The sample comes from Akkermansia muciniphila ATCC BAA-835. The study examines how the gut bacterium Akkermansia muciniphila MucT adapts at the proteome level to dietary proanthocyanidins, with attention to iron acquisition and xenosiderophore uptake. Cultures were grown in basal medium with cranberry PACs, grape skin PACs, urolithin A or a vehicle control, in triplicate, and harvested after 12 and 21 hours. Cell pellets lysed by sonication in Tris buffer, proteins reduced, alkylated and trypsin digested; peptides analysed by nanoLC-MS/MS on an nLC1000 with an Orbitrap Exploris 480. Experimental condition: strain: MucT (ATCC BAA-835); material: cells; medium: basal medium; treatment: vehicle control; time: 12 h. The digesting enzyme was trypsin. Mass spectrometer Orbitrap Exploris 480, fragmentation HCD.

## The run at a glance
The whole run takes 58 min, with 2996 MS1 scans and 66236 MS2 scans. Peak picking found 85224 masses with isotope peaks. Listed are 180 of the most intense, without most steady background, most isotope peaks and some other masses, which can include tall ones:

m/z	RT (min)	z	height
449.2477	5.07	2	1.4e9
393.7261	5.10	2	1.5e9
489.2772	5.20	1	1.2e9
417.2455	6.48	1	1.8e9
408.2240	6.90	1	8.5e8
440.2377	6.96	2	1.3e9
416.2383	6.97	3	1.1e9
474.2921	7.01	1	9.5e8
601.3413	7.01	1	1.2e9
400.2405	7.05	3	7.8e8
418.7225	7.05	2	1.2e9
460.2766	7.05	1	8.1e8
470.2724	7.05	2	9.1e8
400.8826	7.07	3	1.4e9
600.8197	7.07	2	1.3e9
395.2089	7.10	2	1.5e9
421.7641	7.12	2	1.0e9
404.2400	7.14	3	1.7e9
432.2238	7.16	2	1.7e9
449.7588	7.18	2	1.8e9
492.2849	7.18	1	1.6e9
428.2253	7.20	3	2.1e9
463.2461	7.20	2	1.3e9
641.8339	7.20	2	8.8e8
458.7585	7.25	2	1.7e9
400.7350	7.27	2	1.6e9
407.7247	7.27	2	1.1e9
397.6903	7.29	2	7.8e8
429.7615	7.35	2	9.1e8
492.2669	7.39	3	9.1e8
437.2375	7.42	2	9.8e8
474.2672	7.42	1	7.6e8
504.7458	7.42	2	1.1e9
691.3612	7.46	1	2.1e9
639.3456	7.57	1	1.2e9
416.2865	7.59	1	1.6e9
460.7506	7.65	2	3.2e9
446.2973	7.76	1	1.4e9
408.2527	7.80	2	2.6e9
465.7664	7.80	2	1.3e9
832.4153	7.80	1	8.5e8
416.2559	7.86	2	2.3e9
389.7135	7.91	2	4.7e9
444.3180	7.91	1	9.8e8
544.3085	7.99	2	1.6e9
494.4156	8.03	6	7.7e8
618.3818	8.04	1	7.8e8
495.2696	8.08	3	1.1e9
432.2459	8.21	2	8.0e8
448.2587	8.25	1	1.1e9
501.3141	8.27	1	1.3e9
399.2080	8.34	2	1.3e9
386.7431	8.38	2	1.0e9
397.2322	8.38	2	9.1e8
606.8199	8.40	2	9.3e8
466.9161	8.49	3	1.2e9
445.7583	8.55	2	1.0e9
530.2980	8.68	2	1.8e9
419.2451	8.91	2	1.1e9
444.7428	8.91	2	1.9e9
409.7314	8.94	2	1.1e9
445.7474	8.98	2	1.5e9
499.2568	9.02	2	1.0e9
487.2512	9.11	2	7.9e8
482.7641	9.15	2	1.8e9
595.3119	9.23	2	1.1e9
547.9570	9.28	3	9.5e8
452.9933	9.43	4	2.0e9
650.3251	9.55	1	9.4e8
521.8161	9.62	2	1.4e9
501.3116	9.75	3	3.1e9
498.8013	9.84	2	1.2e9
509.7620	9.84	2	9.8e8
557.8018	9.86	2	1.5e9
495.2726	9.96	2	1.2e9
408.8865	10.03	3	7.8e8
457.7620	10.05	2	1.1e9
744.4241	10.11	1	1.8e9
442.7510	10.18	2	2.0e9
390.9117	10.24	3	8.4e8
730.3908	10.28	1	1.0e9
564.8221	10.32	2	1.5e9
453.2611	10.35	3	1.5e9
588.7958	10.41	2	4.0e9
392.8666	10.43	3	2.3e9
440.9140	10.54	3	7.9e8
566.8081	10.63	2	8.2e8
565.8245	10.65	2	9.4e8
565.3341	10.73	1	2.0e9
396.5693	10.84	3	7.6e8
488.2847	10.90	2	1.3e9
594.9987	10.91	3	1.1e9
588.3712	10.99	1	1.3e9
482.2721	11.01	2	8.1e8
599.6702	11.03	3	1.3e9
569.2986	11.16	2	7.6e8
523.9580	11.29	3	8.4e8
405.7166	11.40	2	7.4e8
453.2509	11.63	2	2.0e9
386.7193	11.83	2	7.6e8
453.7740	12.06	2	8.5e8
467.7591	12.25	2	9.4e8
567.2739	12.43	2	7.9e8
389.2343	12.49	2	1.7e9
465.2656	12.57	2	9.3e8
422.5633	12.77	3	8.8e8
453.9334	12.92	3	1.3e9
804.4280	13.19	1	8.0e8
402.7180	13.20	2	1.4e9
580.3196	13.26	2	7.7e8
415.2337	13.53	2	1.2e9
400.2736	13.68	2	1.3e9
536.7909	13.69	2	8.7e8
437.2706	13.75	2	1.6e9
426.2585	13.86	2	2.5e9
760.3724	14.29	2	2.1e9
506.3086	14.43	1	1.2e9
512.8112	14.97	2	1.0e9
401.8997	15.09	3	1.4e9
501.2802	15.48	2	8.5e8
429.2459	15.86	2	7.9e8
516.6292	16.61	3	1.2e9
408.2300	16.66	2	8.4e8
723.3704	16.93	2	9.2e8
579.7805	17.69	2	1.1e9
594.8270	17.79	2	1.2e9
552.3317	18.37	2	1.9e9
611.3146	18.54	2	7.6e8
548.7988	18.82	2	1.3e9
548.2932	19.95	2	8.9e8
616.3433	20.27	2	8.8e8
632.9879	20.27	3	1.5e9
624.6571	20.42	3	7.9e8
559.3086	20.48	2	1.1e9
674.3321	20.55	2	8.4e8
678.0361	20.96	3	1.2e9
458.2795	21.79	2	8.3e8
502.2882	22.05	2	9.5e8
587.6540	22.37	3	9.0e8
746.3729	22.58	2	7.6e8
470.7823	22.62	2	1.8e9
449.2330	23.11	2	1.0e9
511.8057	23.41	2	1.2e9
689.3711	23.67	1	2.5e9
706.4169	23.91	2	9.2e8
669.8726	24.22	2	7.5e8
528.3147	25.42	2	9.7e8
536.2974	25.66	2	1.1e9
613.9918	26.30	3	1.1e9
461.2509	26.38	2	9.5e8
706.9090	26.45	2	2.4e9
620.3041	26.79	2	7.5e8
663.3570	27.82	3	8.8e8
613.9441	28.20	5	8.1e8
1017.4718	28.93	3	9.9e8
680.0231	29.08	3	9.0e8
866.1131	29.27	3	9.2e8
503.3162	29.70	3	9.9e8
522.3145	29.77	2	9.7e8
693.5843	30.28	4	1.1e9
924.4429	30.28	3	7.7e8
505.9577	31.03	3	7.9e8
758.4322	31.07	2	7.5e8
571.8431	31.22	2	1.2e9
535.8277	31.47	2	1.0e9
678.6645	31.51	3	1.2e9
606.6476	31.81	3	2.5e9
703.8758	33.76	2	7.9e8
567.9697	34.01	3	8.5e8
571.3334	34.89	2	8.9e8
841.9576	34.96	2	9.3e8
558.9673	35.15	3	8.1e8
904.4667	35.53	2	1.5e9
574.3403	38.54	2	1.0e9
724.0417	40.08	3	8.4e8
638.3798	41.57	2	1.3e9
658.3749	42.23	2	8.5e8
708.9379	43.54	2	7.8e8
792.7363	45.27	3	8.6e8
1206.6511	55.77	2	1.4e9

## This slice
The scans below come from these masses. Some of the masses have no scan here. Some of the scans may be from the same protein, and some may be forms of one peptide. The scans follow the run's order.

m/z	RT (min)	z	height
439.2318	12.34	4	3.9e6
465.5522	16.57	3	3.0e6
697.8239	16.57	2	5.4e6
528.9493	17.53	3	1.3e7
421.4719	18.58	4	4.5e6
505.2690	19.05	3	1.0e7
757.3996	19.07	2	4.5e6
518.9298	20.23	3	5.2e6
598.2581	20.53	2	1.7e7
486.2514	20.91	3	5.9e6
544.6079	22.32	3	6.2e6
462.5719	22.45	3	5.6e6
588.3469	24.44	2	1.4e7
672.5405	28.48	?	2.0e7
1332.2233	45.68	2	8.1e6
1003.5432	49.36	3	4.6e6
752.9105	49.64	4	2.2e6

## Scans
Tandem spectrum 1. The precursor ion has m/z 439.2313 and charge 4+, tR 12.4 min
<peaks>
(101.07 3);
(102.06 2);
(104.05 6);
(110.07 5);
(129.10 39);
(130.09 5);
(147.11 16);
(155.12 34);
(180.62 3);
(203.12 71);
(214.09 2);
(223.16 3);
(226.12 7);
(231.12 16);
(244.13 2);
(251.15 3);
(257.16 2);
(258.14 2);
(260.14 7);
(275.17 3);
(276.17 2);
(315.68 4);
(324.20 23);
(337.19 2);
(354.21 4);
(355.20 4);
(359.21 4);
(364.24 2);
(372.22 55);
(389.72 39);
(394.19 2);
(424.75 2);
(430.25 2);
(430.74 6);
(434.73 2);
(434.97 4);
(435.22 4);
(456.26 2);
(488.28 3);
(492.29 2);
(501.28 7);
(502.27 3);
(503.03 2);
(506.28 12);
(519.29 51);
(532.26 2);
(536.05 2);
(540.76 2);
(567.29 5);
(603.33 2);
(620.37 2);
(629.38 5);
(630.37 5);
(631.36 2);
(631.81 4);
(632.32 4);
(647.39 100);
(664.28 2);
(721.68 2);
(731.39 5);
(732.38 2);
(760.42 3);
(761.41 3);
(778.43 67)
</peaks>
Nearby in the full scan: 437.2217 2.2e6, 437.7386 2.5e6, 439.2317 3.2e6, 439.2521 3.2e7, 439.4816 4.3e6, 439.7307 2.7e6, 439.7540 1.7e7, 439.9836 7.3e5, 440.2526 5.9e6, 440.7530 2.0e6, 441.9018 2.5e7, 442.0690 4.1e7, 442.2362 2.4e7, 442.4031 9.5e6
Peptide: HILQEC(+71.04)REELERK
Estimated probability: 0.35
Peak identities: y1 at 147.11, y8++ at 567.29, y9++ at 631.81, b2 at 251.15, b3 at 364.24, b4 at 492.29, b8++ at 540.76, y1-H2O at 129.10, y1-NH3 at 130.09, b5-H2O at 603.33, b8-NH3++ at 532.26, a2 at 223.16, parent-H2O++++ at 434.73, parent-NH3++++ at 434.97, immonium Q at 101.07, immonium E at 102.06, immonium H at 110.07

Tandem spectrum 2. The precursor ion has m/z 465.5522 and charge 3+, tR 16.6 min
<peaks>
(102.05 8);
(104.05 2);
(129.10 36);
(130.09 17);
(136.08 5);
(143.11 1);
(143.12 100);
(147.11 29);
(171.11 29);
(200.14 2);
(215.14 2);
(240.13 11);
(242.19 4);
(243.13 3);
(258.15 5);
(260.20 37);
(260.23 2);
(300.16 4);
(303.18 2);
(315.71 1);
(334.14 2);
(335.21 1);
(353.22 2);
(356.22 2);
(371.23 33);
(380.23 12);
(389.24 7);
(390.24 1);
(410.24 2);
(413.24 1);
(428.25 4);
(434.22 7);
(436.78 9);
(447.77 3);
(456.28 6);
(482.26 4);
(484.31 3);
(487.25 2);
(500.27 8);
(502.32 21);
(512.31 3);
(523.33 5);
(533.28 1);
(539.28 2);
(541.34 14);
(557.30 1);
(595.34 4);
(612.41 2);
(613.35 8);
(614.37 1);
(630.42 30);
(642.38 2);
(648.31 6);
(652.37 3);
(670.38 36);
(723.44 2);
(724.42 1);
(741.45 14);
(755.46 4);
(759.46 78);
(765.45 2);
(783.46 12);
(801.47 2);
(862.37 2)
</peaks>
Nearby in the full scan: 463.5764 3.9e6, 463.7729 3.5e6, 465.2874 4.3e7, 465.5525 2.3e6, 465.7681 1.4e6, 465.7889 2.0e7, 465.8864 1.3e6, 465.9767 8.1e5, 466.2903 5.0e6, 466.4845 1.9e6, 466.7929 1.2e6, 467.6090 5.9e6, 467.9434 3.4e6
Peptide: AKTADMEDVMQR
Estimated probability: 0.90
Peak identities: y2 at 303.18, y3 at 434.22, y4 at 533.28, y5 at 648.31, b2 at 200.14, b5 at 487.25, b8 at 862.37, immonium E at 102.05, immonium M at 104.05

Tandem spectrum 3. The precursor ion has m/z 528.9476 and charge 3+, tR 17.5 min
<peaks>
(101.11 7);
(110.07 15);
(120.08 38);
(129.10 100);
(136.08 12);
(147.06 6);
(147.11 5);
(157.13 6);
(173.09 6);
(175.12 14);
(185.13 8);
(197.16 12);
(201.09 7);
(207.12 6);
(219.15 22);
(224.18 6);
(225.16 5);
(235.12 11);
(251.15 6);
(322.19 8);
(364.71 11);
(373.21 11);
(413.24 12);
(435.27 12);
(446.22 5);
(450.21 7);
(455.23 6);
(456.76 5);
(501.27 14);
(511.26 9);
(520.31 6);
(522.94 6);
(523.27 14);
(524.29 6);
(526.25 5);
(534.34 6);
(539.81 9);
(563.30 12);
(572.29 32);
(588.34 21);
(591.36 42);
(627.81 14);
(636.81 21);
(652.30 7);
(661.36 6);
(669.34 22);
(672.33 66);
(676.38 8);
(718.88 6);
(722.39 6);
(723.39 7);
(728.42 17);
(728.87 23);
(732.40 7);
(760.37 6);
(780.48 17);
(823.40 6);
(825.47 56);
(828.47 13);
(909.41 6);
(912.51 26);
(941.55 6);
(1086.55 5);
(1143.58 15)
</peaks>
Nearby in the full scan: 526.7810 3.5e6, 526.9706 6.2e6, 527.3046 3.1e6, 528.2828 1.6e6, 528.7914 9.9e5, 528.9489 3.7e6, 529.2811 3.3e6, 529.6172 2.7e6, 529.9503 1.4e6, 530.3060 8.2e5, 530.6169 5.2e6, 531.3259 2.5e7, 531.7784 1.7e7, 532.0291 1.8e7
Peptide: KLAEGC(+71.04)SPHGVIFR
Estimated probability: 0.90
Peak identities: y1 at 175.12, y2 at 322.19, y3 at 435.27, y4 at 534.34, y5 at 591.36, y6 at 728.42, y6++ at 364.71, y7 at 825.47, y7++ at 413.24, y8 at 912.51, y8++ at 456.76, y9 at 1086.55, y10 at 1143.58, y10++ at 572.29, y11++ at 636.81, y12++ at 672.33, y13++ at 728.87, b7 at 760.37, b10++ at 526.25, y11-H2O++ at 627.81, b2-H2O at 224.18, b2-NH3 at 225.16, a1 at 101.11, parent-H2O+++ at 522.94, parent-NH3+++ at 523.27, int. LA-CO at 157.13, int. AE-CO at 173.09, int. LA at 185.13, int. AE at 201.09, int. PH-CO at 207.12, int. PH at 235.12, immonium H at 110.07, immonium F at 120.08

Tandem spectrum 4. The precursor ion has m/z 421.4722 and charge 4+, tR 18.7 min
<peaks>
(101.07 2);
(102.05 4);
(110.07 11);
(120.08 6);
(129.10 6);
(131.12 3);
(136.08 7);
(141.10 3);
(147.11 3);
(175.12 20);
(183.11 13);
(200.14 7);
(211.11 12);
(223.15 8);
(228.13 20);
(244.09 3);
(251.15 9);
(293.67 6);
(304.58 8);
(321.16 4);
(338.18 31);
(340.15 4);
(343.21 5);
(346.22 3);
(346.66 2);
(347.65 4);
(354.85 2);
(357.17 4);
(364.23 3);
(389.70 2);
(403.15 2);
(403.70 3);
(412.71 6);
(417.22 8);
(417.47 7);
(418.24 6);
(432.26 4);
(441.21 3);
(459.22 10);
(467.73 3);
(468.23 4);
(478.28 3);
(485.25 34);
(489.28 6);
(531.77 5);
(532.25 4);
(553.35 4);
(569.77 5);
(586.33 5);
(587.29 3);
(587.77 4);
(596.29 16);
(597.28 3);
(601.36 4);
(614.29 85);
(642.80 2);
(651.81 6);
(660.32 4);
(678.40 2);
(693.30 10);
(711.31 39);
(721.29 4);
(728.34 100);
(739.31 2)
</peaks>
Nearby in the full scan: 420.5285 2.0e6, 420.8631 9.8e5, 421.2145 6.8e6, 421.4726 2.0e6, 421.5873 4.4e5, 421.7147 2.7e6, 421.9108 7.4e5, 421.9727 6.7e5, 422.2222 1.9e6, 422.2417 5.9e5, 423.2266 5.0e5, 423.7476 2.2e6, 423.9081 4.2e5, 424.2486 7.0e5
Peptide: HILQECREELERK
Estimated probability: 0.99
Peak identities: y1 at 147.11, y3 at 432.26, y8++ at 531.77, y8+++ at 354.85, y9++ at 596.29, y10++ at 660.32, b2 at 251.15, b3 at 364.23, b9++ at 569.77, y1-H2O at 129.10, y9-H2O++ at 587.29, y9-NH3++ at 587.77, y10-NH3++ at 651.81, b3-H2O at 346.22, a2 at 223.15, parent-NH3++++ at 417.22, immonium Q at 101.07, immonium E at 102.05, immonium H at 110.07, parent-NH3++++ isotope at 417.47
Probably co-isolated: GLHVALSPAATAR/3 at m/z 421.91, with y1 at 175.12, y4 at 418.24, b5 at 478.28, y5 at 489.28, y6 at 586.33, b7 at 678.40

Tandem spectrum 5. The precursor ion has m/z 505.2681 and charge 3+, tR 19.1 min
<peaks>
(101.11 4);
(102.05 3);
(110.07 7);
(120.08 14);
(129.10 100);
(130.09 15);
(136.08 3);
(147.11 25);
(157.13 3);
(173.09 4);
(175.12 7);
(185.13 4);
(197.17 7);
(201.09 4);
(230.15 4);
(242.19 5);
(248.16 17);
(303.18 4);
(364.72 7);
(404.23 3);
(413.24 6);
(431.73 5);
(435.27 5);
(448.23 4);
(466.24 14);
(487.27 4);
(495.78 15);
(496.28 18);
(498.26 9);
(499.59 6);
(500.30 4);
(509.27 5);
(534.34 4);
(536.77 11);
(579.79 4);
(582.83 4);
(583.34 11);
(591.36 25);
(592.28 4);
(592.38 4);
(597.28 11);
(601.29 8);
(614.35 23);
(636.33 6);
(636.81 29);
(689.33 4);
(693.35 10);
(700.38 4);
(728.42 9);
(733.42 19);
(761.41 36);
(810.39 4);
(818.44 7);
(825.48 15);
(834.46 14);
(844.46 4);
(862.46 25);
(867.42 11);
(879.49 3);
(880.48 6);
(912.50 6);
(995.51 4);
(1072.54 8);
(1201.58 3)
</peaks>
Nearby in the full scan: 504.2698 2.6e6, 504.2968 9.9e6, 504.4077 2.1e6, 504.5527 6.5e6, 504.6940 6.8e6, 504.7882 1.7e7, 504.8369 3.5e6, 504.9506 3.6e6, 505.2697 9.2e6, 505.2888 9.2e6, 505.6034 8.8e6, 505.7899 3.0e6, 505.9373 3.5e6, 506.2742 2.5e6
Relative to scan 3, this peptide measures about 71.04 Da lighter. Shared peaks include scan 3's y3, y4, y5, y6, y6++, y7, y7++ and y8. Shifted by that mass, divided by the ion's charge: scan 3's b7 to 689.33, y10 to 1072.54, y10++ to 536.77, y11++ to 601.29, y12++ to 636.81.
Peptide: KLAEGCSPHGVIFR
Estimated probability: 0.99
Peak identities: y1 at 175.12, y3 at 435.27, y4 at 534.34, y5 at 591.36, y6 at 728.42, y6++ at 364.72, y7 at 825.48, y7++ at 413.24, y8 at 912.50, y10 at 1072.54, y10++ at 536.77, y11 at 1201.58, y11++ at 601.29, y12++ at 636.81, y13++ at 693.35, b2 at 242.19, b7 at 689.33, y11-H2O++ at 592.28, a1 at 101.11, parent-NH3+++ at 499.59, immonium E at 102.05, immonium H at 110.07, immonium F at 120.08
Probably co-isolated: RLMVGGFTK/2 at m/z 504.79, with y1 at 147.11, y2 at 248.16, b4 at 500.30, y5 at 509.27, b6 at 614.35, b7 at 761.41, b8 at 862.46

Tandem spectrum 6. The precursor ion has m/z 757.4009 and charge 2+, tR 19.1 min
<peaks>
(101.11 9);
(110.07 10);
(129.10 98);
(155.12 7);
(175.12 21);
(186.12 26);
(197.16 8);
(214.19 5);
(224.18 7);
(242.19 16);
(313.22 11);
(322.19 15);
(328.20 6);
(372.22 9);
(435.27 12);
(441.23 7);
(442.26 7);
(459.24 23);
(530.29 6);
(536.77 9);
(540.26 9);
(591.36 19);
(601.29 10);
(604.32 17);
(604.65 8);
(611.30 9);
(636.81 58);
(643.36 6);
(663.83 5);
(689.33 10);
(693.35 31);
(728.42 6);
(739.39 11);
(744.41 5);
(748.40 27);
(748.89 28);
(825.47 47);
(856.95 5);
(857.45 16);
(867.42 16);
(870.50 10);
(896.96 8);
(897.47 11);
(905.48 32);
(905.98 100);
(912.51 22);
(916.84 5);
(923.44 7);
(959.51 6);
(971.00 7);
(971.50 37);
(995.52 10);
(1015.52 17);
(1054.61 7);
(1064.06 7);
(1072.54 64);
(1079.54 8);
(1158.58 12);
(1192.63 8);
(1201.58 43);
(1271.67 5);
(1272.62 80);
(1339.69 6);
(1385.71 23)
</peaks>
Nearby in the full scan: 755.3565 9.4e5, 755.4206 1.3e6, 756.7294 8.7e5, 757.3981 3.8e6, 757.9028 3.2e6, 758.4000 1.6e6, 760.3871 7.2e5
Same neutral mass as scan 5, in a different charge state and at about the same time. Shared peaks include that scan's y7, y8, y10, y10++, y11, y11++, y12++ and y13++.
Peptide: KLAEGCSPHGVIFR
Estimated probability: 0.99
Peak identities: y1 at 175.12, y2 at 322.19, y3 at 435.27, y5 at 591.36, y6 at 728.42, y7 at 825.47, y8 at 912.51, y9 at 1015.52, y10 at 1072.54, y10++ at 536.77, y11 at 1201.58, y11++ at 601.29, y12 at 1272.62, y12++ at 636.81, y13 at 1385.71, y13++ at 693.35, b2 at 242.19, b3 at 313.22, b4 at 442.26, b7 at 689.33, b9 at 923.44, b11 at 1079.54, b11++ at 540.26, b12 at 1192.63, b13 at 1339.69, b2-H2O at 224.18, a1 at 101.11, a2 at 214.19, parent-H2O++ at 748.40, parent-NH3++ at 748.89, immonium H at 110.07

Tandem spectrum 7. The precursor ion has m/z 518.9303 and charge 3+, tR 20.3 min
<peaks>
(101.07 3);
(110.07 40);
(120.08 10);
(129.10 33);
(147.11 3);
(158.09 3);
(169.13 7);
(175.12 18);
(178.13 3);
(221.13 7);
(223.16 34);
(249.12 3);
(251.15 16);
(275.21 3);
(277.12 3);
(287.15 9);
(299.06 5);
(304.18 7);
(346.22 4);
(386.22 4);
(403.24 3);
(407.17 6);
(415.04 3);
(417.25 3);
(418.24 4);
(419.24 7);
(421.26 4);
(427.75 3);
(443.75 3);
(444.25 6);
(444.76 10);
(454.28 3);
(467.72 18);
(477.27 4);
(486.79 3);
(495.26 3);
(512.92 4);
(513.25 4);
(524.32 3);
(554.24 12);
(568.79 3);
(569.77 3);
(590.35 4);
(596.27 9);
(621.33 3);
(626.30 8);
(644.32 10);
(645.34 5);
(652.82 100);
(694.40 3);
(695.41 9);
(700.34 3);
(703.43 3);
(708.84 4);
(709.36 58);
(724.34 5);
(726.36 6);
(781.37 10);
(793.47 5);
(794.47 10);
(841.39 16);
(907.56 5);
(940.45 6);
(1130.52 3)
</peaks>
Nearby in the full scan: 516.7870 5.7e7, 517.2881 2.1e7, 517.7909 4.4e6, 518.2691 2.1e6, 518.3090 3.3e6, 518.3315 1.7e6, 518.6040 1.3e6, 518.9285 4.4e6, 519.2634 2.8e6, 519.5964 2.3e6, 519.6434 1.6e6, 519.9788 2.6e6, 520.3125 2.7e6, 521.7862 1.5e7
Relative to scan 4, this peptide measures about 128.09 Da lighter. Shared peaks include that scan's b2 and b9++. Shifted by that mass, divided by the ion's charge: scan 4's y8++ to 467.72 (y7++ here), y10++ to 596.27 (y9++ here).
Peptide: HILQECREELER
Estimated probability: 0.99
Peak identities: y1 at 175.12, y3 at 417.25, y7++ at 467.72, y9++ at 596.27, y10++ at 652.82, y11++ at 709.36, b2 at 251.15, b5 at 621.33, b6 at 724.34, b9++ at 569.77, y1-NH3 at 158.09, b3-H2O at 346.22, a2 at 223.16, parent-H2O+++ at 512.92, parent-NH3+++ at 513.25, immonium Q at 101.07, immonium H at 110.07

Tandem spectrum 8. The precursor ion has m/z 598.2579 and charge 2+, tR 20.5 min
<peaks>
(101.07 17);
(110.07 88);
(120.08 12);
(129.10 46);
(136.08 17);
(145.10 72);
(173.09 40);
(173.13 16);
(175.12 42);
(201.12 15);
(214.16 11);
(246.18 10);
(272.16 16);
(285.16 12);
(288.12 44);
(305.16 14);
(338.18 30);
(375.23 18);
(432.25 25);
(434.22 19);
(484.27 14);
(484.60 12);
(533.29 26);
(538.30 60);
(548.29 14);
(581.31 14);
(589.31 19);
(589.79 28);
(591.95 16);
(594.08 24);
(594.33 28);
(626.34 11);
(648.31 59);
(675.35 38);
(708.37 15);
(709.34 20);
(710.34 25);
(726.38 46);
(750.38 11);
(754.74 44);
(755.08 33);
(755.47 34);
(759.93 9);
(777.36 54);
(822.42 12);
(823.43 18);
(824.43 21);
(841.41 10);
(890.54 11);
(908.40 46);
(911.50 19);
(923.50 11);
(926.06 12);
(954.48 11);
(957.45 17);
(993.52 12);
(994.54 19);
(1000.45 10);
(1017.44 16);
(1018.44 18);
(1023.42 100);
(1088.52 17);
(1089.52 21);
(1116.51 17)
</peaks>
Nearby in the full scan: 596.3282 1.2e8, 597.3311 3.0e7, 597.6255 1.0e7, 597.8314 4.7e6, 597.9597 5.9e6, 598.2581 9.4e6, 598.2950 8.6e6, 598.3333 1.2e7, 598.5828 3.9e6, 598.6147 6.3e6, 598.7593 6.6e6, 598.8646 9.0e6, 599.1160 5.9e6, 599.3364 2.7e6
Against scan 2, this peptide measures about 199.13 Da lighter. Shared peaks include that scan's y3, y4 and y5. Moved by the same mass: that scan's b5 to 288.12 (b3 here).
Peptide: TADMEDVMQR
Estimated probability: 0.99
Peak identities: y1 at 175.12, y3 at 434.22, y4 at 533.29, y5 at 648.31, y6 at 777.36, y7 at 908.40, y8 at 1023.42, b2 at 173.09, b3 at 288.12, a2 at 145.10, immonium Q at 101.07
Probably co-isolated: EYFRGGGYSVHYVTR/3 at m/z 597.63, with y3 at 375.23, y4 at 538.30, y5 at 675.35, b9 at 1017.44, b10 at 1116.51

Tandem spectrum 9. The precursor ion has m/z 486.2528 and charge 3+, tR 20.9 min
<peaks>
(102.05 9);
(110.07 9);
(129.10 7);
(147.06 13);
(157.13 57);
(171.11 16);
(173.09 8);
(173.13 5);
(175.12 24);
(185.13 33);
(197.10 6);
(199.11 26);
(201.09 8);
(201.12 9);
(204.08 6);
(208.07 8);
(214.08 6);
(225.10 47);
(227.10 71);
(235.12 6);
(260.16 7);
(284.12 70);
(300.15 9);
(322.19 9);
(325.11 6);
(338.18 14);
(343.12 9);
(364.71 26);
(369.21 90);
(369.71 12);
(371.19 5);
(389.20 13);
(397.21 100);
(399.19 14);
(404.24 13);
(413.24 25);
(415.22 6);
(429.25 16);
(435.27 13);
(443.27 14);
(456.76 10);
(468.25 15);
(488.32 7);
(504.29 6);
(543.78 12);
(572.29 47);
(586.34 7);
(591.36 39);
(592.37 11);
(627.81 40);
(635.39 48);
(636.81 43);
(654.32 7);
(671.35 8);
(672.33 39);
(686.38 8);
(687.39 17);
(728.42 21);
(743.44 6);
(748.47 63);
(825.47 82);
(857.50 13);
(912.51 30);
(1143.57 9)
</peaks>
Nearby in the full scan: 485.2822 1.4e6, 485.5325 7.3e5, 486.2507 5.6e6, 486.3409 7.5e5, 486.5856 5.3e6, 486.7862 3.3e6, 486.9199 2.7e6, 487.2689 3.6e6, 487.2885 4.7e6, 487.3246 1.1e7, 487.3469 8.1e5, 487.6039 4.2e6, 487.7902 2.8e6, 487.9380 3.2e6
Relative to scan 3, the neutral mass is about 128.08 Da lighter. The peaks in common include scan 3's y7, y7++, y8, y8++, y10, y10++, y11++ and y12++.
Peptide: LAEGC(+71.04)SPHGVIFR
Estimated probability: 0.90
Peak identities: y1 at 175.12, y2 at 322.19, y3 at 435.27, y5 at 591.36, y6 at 728.42, y6++ at 364.71, y7 at 825.47, y7++ at 413.24, y8 at 912.51, y8++ at 456.76, y9++ at 543.78, y10 at 1143.57, y10++ at 572.29, y11++ at 636.81, y12++ at 672.33, b2 at 185.13, b4 at 371.19, y11-H2O++ at 627.81, a2 at 157.13, int. PHGVI at 504.29, immonium E at 102.05, immonium H at 110.07

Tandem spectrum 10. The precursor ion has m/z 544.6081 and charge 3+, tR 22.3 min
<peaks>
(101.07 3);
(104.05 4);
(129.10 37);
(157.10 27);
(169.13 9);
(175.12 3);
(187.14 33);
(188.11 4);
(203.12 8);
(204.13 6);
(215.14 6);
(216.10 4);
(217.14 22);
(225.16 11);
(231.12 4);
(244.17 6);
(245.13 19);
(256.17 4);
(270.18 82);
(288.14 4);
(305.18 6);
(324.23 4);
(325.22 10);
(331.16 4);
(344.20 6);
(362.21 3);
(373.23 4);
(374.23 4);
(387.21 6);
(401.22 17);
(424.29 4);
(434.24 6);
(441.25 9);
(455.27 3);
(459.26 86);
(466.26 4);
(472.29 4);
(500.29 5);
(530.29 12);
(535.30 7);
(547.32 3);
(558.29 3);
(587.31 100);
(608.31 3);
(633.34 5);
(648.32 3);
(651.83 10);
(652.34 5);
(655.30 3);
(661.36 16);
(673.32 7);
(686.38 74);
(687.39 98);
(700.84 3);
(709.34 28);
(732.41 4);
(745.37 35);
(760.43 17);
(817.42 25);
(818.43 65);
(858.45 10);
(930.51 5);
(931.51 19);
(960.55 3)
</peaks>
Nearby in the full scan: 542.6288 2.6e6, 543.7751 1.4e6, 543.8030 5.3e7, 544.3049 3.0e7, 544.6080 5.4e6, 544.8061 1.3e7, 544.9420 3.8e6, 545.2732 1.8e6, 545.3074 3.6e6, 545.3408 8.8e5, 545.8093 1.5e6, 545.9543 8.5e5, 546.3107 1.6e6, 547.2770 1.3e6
Peptide: TLDSGGDKLPCEQLR
Estimated probability: 0.90
Peak identities: y1 at 175.12, y5 at 648.32, y6 at 745.37, y7 at 858.45, y11++ at 608.31, y12++ at 651.83, y13++ at 709.34, b2 at 215.14, y13-NH3++ at 700.84, a2 at 187.14, immonium Q at 101.07
Probably co-isolated: GVLMVGAPGTGK/2 at m/z 543.80, with b2 at 157.10, y2 at 204.13, b3 at 270.18, y3 at 305.18, y4 at 362.21, b4 at 401.22, y5 at 459.26, b5 at 500.29, y6 at 530.29, y7 at 587.31, y8 at 686.38, y9 at 817.42, y10 at 930.51

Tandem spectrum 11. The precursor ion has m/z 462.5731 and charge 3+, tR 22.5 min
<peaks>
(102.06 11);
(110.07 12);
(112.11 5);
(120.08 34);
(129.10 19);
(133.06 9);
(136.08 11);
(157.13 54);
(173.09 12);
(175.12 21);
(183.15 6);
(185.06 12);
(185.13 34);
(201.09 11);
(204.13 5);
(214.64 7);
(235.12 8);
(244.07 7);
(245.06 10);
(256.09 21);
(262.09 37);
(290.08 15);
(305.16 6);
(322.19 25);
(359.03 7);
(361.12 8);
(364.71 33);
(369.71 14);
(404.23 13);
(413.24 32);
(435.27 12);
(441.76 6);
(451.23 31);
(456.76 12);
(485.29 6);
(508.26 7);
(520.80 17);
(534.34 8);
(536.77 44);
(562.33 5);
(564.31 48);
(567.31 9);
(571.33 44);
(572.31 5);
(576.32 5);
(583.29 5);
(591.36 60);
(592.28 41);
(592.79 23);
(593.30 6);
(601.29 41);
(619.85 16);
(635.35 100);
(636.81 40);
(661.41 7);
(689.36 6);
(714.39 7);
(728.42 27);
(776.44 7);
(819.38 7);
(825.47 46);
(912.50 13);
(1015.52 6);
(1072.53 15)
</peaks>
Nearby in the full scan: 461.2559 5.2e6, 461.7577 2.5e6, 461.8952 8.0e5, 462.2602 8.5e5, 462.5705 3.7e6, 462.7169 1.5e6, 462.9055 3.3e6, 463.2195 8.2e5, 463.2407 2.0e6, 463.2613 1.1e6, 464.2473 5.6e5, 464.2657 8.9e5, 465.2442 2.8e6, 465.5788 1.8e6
Compared with scan 9, this peptide measures about 71.04 Da lighter. The peaks in common include scan 9's y3, y5, y6, y6++, y7, y7++, y8 and y8++. Moved by the same mass, divided by the ion's charge: scan 9's y9++ to 508.26, y10 to 1072.53, y10++ to 536.77, y11++ to 601.29, y12++ to 636.81.
Peptide: LAEGCSPHGVIFR
Estimated probability: 0.99
Peak identities: y1 at 175.12, y2 at 322.19, y3 at 435.27, y4 at 534.34, y5 at 591.36, y6 at 728.42, y6++ at 364.71, y7 at 825.47, y7++ at 413.24, y8 at 912.50, y8++ at 456.76, y9 at 1015.52, y9++ at 508.26, y10 at 1072.53, y10++ at 536.77, y11++ at 601.29, y12++ at 636.81, b2 at 185.13, y2-NH3 at 305.16, a2 at 157.13, int. AE-CO at 173.09, int. AE at 201.09, int. PH at 235.12, int. EGC at 290.08, int. AEGC at 361.12, immonium E at 102.06, immonium H at 110.07, immonium F at 120.08

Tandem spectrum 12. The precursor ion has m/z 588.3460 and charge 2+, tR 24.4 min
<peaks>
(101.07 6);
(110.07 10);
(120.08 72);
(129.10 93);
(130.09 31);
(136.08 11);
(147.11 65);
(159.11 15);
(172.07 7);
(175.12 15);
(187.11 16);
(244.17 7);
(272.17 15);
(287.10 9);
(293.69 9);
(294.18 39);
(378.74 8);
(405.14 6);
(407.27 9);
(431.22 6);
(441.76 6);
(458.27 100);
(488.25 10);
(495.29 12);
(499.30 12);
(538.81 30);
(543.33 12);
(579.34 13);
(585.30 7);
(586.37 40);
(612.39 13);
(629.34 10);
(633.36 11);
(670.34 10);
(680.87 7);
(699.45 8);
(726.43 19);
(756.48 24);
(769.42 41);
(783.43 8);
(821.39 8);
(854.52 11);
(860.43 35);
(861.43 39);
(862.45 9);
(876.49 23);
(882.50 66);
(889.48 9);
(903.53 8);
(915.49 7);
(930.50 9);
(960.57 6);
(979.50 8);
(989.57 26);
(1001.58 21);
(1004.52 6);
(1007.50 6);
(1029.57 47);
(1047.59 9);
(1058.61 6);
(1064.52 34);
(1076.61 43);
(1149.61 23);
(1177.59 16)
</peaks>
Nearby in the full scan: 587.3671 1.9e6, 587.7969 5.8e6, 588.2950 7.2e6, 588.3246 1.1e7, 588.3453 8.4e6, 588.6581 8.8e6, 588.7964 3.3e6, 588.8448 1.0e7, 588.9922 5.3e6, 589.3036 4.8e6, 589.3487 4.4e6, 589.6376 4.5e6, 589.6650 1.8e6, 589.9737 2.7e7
Peptide: VSLSRPELFK
Estimated probability: 0.99
Peak identities: y1 at 147.11, y2 at 294.18, y3 at 407.27, y5 at 633.36, y7 at 876.49, y8 at 989.57, y8++ at 495.29, y9 at 1076.61, y9++ at 538.81, b2 at 187.11, b7 at 769.42, b8 at 882.50, b8++ at 441.76, b9 at 1029.57, y1-H2O at 129.10, y1-NH3 at 130.09, y9-H2O at 1058.61, a2 at 159.11, a9 at 1001.58, parent-H2O++ at 579.34, immonium F at 120.08
Probably co-isolated: VRFPESSGFGIKPVSR/3 at m/z 588.32, with y1 at 175.12, y4 at 458.27, y5 at 586.37, b5 at 629.34, y6 at 699.45, y7 at 756.48, b8 at 860.43, y9 at 960.57, b9 at 1007.50, y10 at 1047.59, b10 at 1064.52, b11 at 1177.59

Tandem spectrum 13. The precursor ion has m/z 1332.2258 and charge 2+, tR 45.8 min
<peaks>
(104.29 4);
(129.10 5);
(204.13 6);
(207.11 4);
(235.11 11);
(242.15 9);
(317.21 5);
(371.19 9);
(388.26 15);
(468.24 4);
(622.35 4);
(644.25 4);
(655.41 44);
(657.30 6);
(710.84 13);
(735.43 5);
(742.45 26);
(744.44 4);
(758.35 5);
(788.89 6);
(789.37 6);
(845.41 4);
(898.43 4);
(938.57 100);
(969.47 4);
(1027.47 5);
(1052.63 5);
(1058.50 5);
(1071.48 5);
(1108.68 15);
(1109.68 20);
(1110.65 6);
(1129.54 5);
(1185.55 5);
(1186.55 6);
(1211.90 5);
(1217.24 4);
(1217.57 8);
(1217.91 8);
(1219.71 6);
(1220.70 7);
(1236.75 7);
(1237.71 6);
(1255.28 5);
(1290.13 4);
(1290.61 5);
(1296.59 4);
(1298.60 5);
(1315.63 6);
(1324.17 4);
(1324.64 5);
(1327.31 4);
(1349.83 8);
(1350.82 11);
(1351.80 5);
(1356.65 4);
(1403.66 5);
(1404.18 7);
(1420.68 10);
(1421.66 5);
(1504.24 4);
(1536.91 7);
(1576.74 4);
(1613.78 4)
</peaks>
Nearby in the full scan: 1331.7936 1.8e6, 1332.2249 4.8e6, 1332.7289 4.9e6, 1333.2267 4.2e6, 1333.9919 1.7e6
Peptide: IQEPISTEETWLQGIPVSPGIALGK
Estimated probability: 0.99
Peak identities: y2 at 204.13, y3 at 317.21, y4 at 388.26, y7 at 655.41, y8 at 742.45, y10 at 938.57, y12 at 1108.68, y13 at 1236.75, y14 at 1349.83, b2 at 242.15, b3 at 371.19, b4 at 468.24, b8 at 898.43, b9 at 1027.47, y1-H2O at 129.10, y13-NH3 at 1219.71, b11-H2O at 1296.59, y12 isotope at 1109.68, y14 isotope at 1350.82

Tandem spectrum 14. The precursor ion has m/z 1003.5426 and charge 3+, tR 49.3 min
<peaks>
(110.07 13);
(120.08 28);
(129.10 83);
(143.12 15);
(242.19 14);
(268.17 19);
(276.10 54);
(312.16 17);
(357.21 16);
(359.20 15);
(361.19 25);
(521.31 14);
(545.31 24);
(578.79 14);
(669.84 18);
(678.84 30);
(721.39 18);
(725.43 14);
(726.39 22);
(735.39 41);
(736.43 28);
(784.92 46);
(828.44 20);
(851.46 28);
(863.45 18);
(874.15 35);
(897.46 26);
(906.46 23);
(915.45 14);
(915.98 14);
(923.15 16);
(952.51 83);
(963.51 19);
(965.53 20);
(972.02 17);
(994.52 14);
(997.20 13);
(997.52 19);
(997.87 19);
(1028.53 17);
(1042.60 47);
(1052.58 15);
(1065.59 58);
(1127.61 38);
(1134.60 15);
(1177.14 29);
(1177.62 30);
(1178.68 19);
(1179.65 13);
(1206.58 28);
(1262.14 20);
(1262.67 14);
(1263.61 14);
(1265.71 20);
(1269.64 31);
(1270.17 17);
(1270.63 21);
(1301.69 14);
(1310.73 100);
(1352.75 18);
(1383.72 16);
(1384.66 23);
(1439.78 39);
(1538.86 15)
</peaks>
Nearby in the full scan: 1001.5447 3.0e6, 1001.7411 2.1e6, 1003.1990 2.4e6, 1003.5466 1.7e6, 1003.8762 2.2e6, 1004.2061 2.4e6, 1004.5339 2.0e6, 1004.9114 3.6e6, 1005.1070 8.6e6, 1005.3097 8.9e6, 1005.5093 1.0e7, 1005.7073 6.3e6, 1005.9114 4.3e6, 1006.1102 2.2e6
Peptide: LKDLGDVYHDISLVSSSLLTDSKFGGLK via the M+1 peak
Estimated probability: 0.90
Peak identities: y5 at 521.31, y7 at 736.43, y8 at 851.46, y9 at 952.51, y10 at 1065.59, y11 at 1178.68, y12 at 1265.71, y13 at 1352.75, y14 at 1439.78, y15 at 1538.86, y20++ at 1052.58, y26++ at 1383.72, b2 at 242.19, b3 at 357.21, b10++ at 578.79, b11 at 1269.64, b12++ at 678.84, b13++ at 735.39, b14++ at 784.92, b15++ at 828.44, b18++ at 972.02, y1-H2O at 129.10, b12-H2O++ at 669.84, b16-NH3++ at 863.45, b17-H2O++ at 906.46, b18-NH3++ at 963.51, parent-H2O+++ at 997.20, parent-NH3+++ at 997.52, immonium H at 110.07, immonium F at 120.08

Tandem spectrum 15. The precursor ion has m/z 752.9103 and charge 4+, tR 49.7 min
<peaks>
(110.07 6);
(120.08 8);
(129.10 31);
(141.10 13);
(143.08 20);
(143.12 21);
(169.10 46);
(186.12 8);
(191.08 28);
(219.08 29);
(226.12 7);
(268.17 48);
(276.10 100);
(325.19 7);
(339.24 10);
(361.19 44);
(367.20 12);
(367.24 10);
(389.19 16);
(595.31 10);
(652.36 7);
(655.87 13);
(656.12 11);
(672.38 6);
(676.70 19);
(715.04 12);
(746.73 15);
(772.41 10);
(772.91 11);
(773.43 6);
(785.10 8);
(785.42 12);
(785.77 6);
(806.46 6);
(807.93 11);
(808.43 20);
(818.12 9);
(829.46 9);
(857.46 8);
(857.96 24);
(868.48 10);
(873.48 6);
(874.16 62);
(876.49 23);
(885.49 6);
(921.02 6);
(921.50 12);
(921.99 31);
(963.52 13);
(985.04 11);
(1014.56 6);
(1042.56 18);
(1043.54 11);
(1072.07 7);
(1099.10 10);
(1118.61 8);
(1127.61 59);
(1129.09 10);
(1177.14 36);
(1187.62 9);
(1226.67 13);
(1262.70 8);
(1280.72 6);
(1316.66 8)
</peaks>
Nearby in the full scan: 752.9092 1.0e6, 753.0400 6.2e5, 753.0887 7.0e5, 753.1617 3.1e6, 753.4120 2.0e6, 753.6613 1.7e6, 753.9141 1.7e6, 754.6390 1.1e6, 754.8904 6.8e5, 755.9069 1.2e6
Peptide: SMGIPAVVGLDQALLKVESHSPAILDGYK
Estimated probability: 0.99
Peak identities: y3 at 367.20, y5 at 595.31, y8 at 876.49, y9 at 963.52, y11 at 1187.62, y12 at 1316.66, y14++ at 772.41, y16++ at 885.49, y17++ at 921.02, y18++ at 985.04, y19++ at 1042.56, y20++ at 1099.10, y21++ at 1127.61, y22++ at 1177.14, y22+++ at 785.10, y23++ at 1226.67, y23+++ at 818.12, y25+++ at 874.16, b2 at 219.08, b3 at 276.10, b4 at 389.19, y1-H2O at 129.10, y21-H2O++ at 1118.61, b20-H2O++ at 1014.56, a2 at 191.08, a4 at 361.19, int. PA-CO at 141.10, int. PA at 169.10, int. GIP at 268.17, int. PAVV at 367.24, immonium H at 110.07, y14++ isotope at 772.91

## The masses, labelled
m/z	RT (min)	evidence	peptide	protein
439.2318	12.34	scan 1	HILQEC(+71.04)REELERK (only a guess)	Phosphoenolpyruvate-protein phosphotransferase (B2UML8), if the peptide is right
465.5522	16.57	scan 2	AKTADMEDVMQR	Phosphoenolpyruvate-protein phosphotransferase (B2UML8)
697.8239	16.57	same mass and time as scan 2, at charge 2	AKTADMEDVMQR	Phosphoenolpyruvate-protein phosphotransferase (B2UML8)
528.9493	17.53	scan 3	KLAEGC(+71.04)SPHGVIFR	Phosphoenolpyruvate-protein phosphotransferase (B2UML8)
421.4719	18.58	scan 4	HILQECREELERK	Phosphoenolpyruvate-protein phosphotransferase (B2UML8)
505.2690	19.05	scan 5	KLAEGCSPHGVIFR	Phosphoenolpyruvate-protein phosphotransferase (B2UML8)
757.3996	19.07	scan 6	KLAEGCSPHGVIFR	Phosphoenolpyruvate-protein phosphotransferase (B2UML8)
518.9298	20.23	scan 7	HILQECREELER	Phosphoenolpyruvate-protein phosphotransferase (B2UML8)
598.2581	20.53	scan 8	TADMEDVMQR	Phosphoenolpyruvate-protein phosphotransferase (B2UML8)
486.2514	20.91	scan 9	LAEGC(+71.04)SPHGVIFR	Phosphoenolpyruvate-protein phosphotransferase (B2UML8)
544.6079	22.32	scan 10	TLDSGGDKLPCEQLR	Phosphoenolpyruvate-protein phosphotransferase (B2UML8)
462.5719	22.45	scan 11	LAEGCSPHGVIFR	Phosphoenolpyruvate-protein phosphotransferase (B2UML8)
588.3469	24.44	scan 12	VSLSRPELFK	Phosphoenolpyruvate-protein phosphotransferase (B2UML8)
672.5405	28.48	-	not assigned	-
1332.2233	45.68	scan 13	IQEPISTEETWLQGIPVSPGIALGK	Phosphoenolpyruvate-protein phosphotransferase (B2UML8)
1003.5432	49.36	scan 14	LKDLGDVYHDISLVSSSLLTDSKFGGLK via the M+1 peak	-
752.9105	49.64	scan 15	SMGIPAVVGLDQALLKVESHSPAILDGYK	Phosphoenolpyruvate-protein phosphotransferase (B2UML8)

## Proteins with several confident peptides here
- Scans 2, 3, 4, 5, 6, 7, 8, 9, 10, 11, 12, 13 and 15: 10 peptides of Phosphoenolpyruvate-protein phosphotransferase (Amuc_1756, B2UML8). These scans cover residues 2-26, 136-147, 208-236, 332-360, 375-384 and 418-430 of its 592 residues. Scan 1 may belong here too.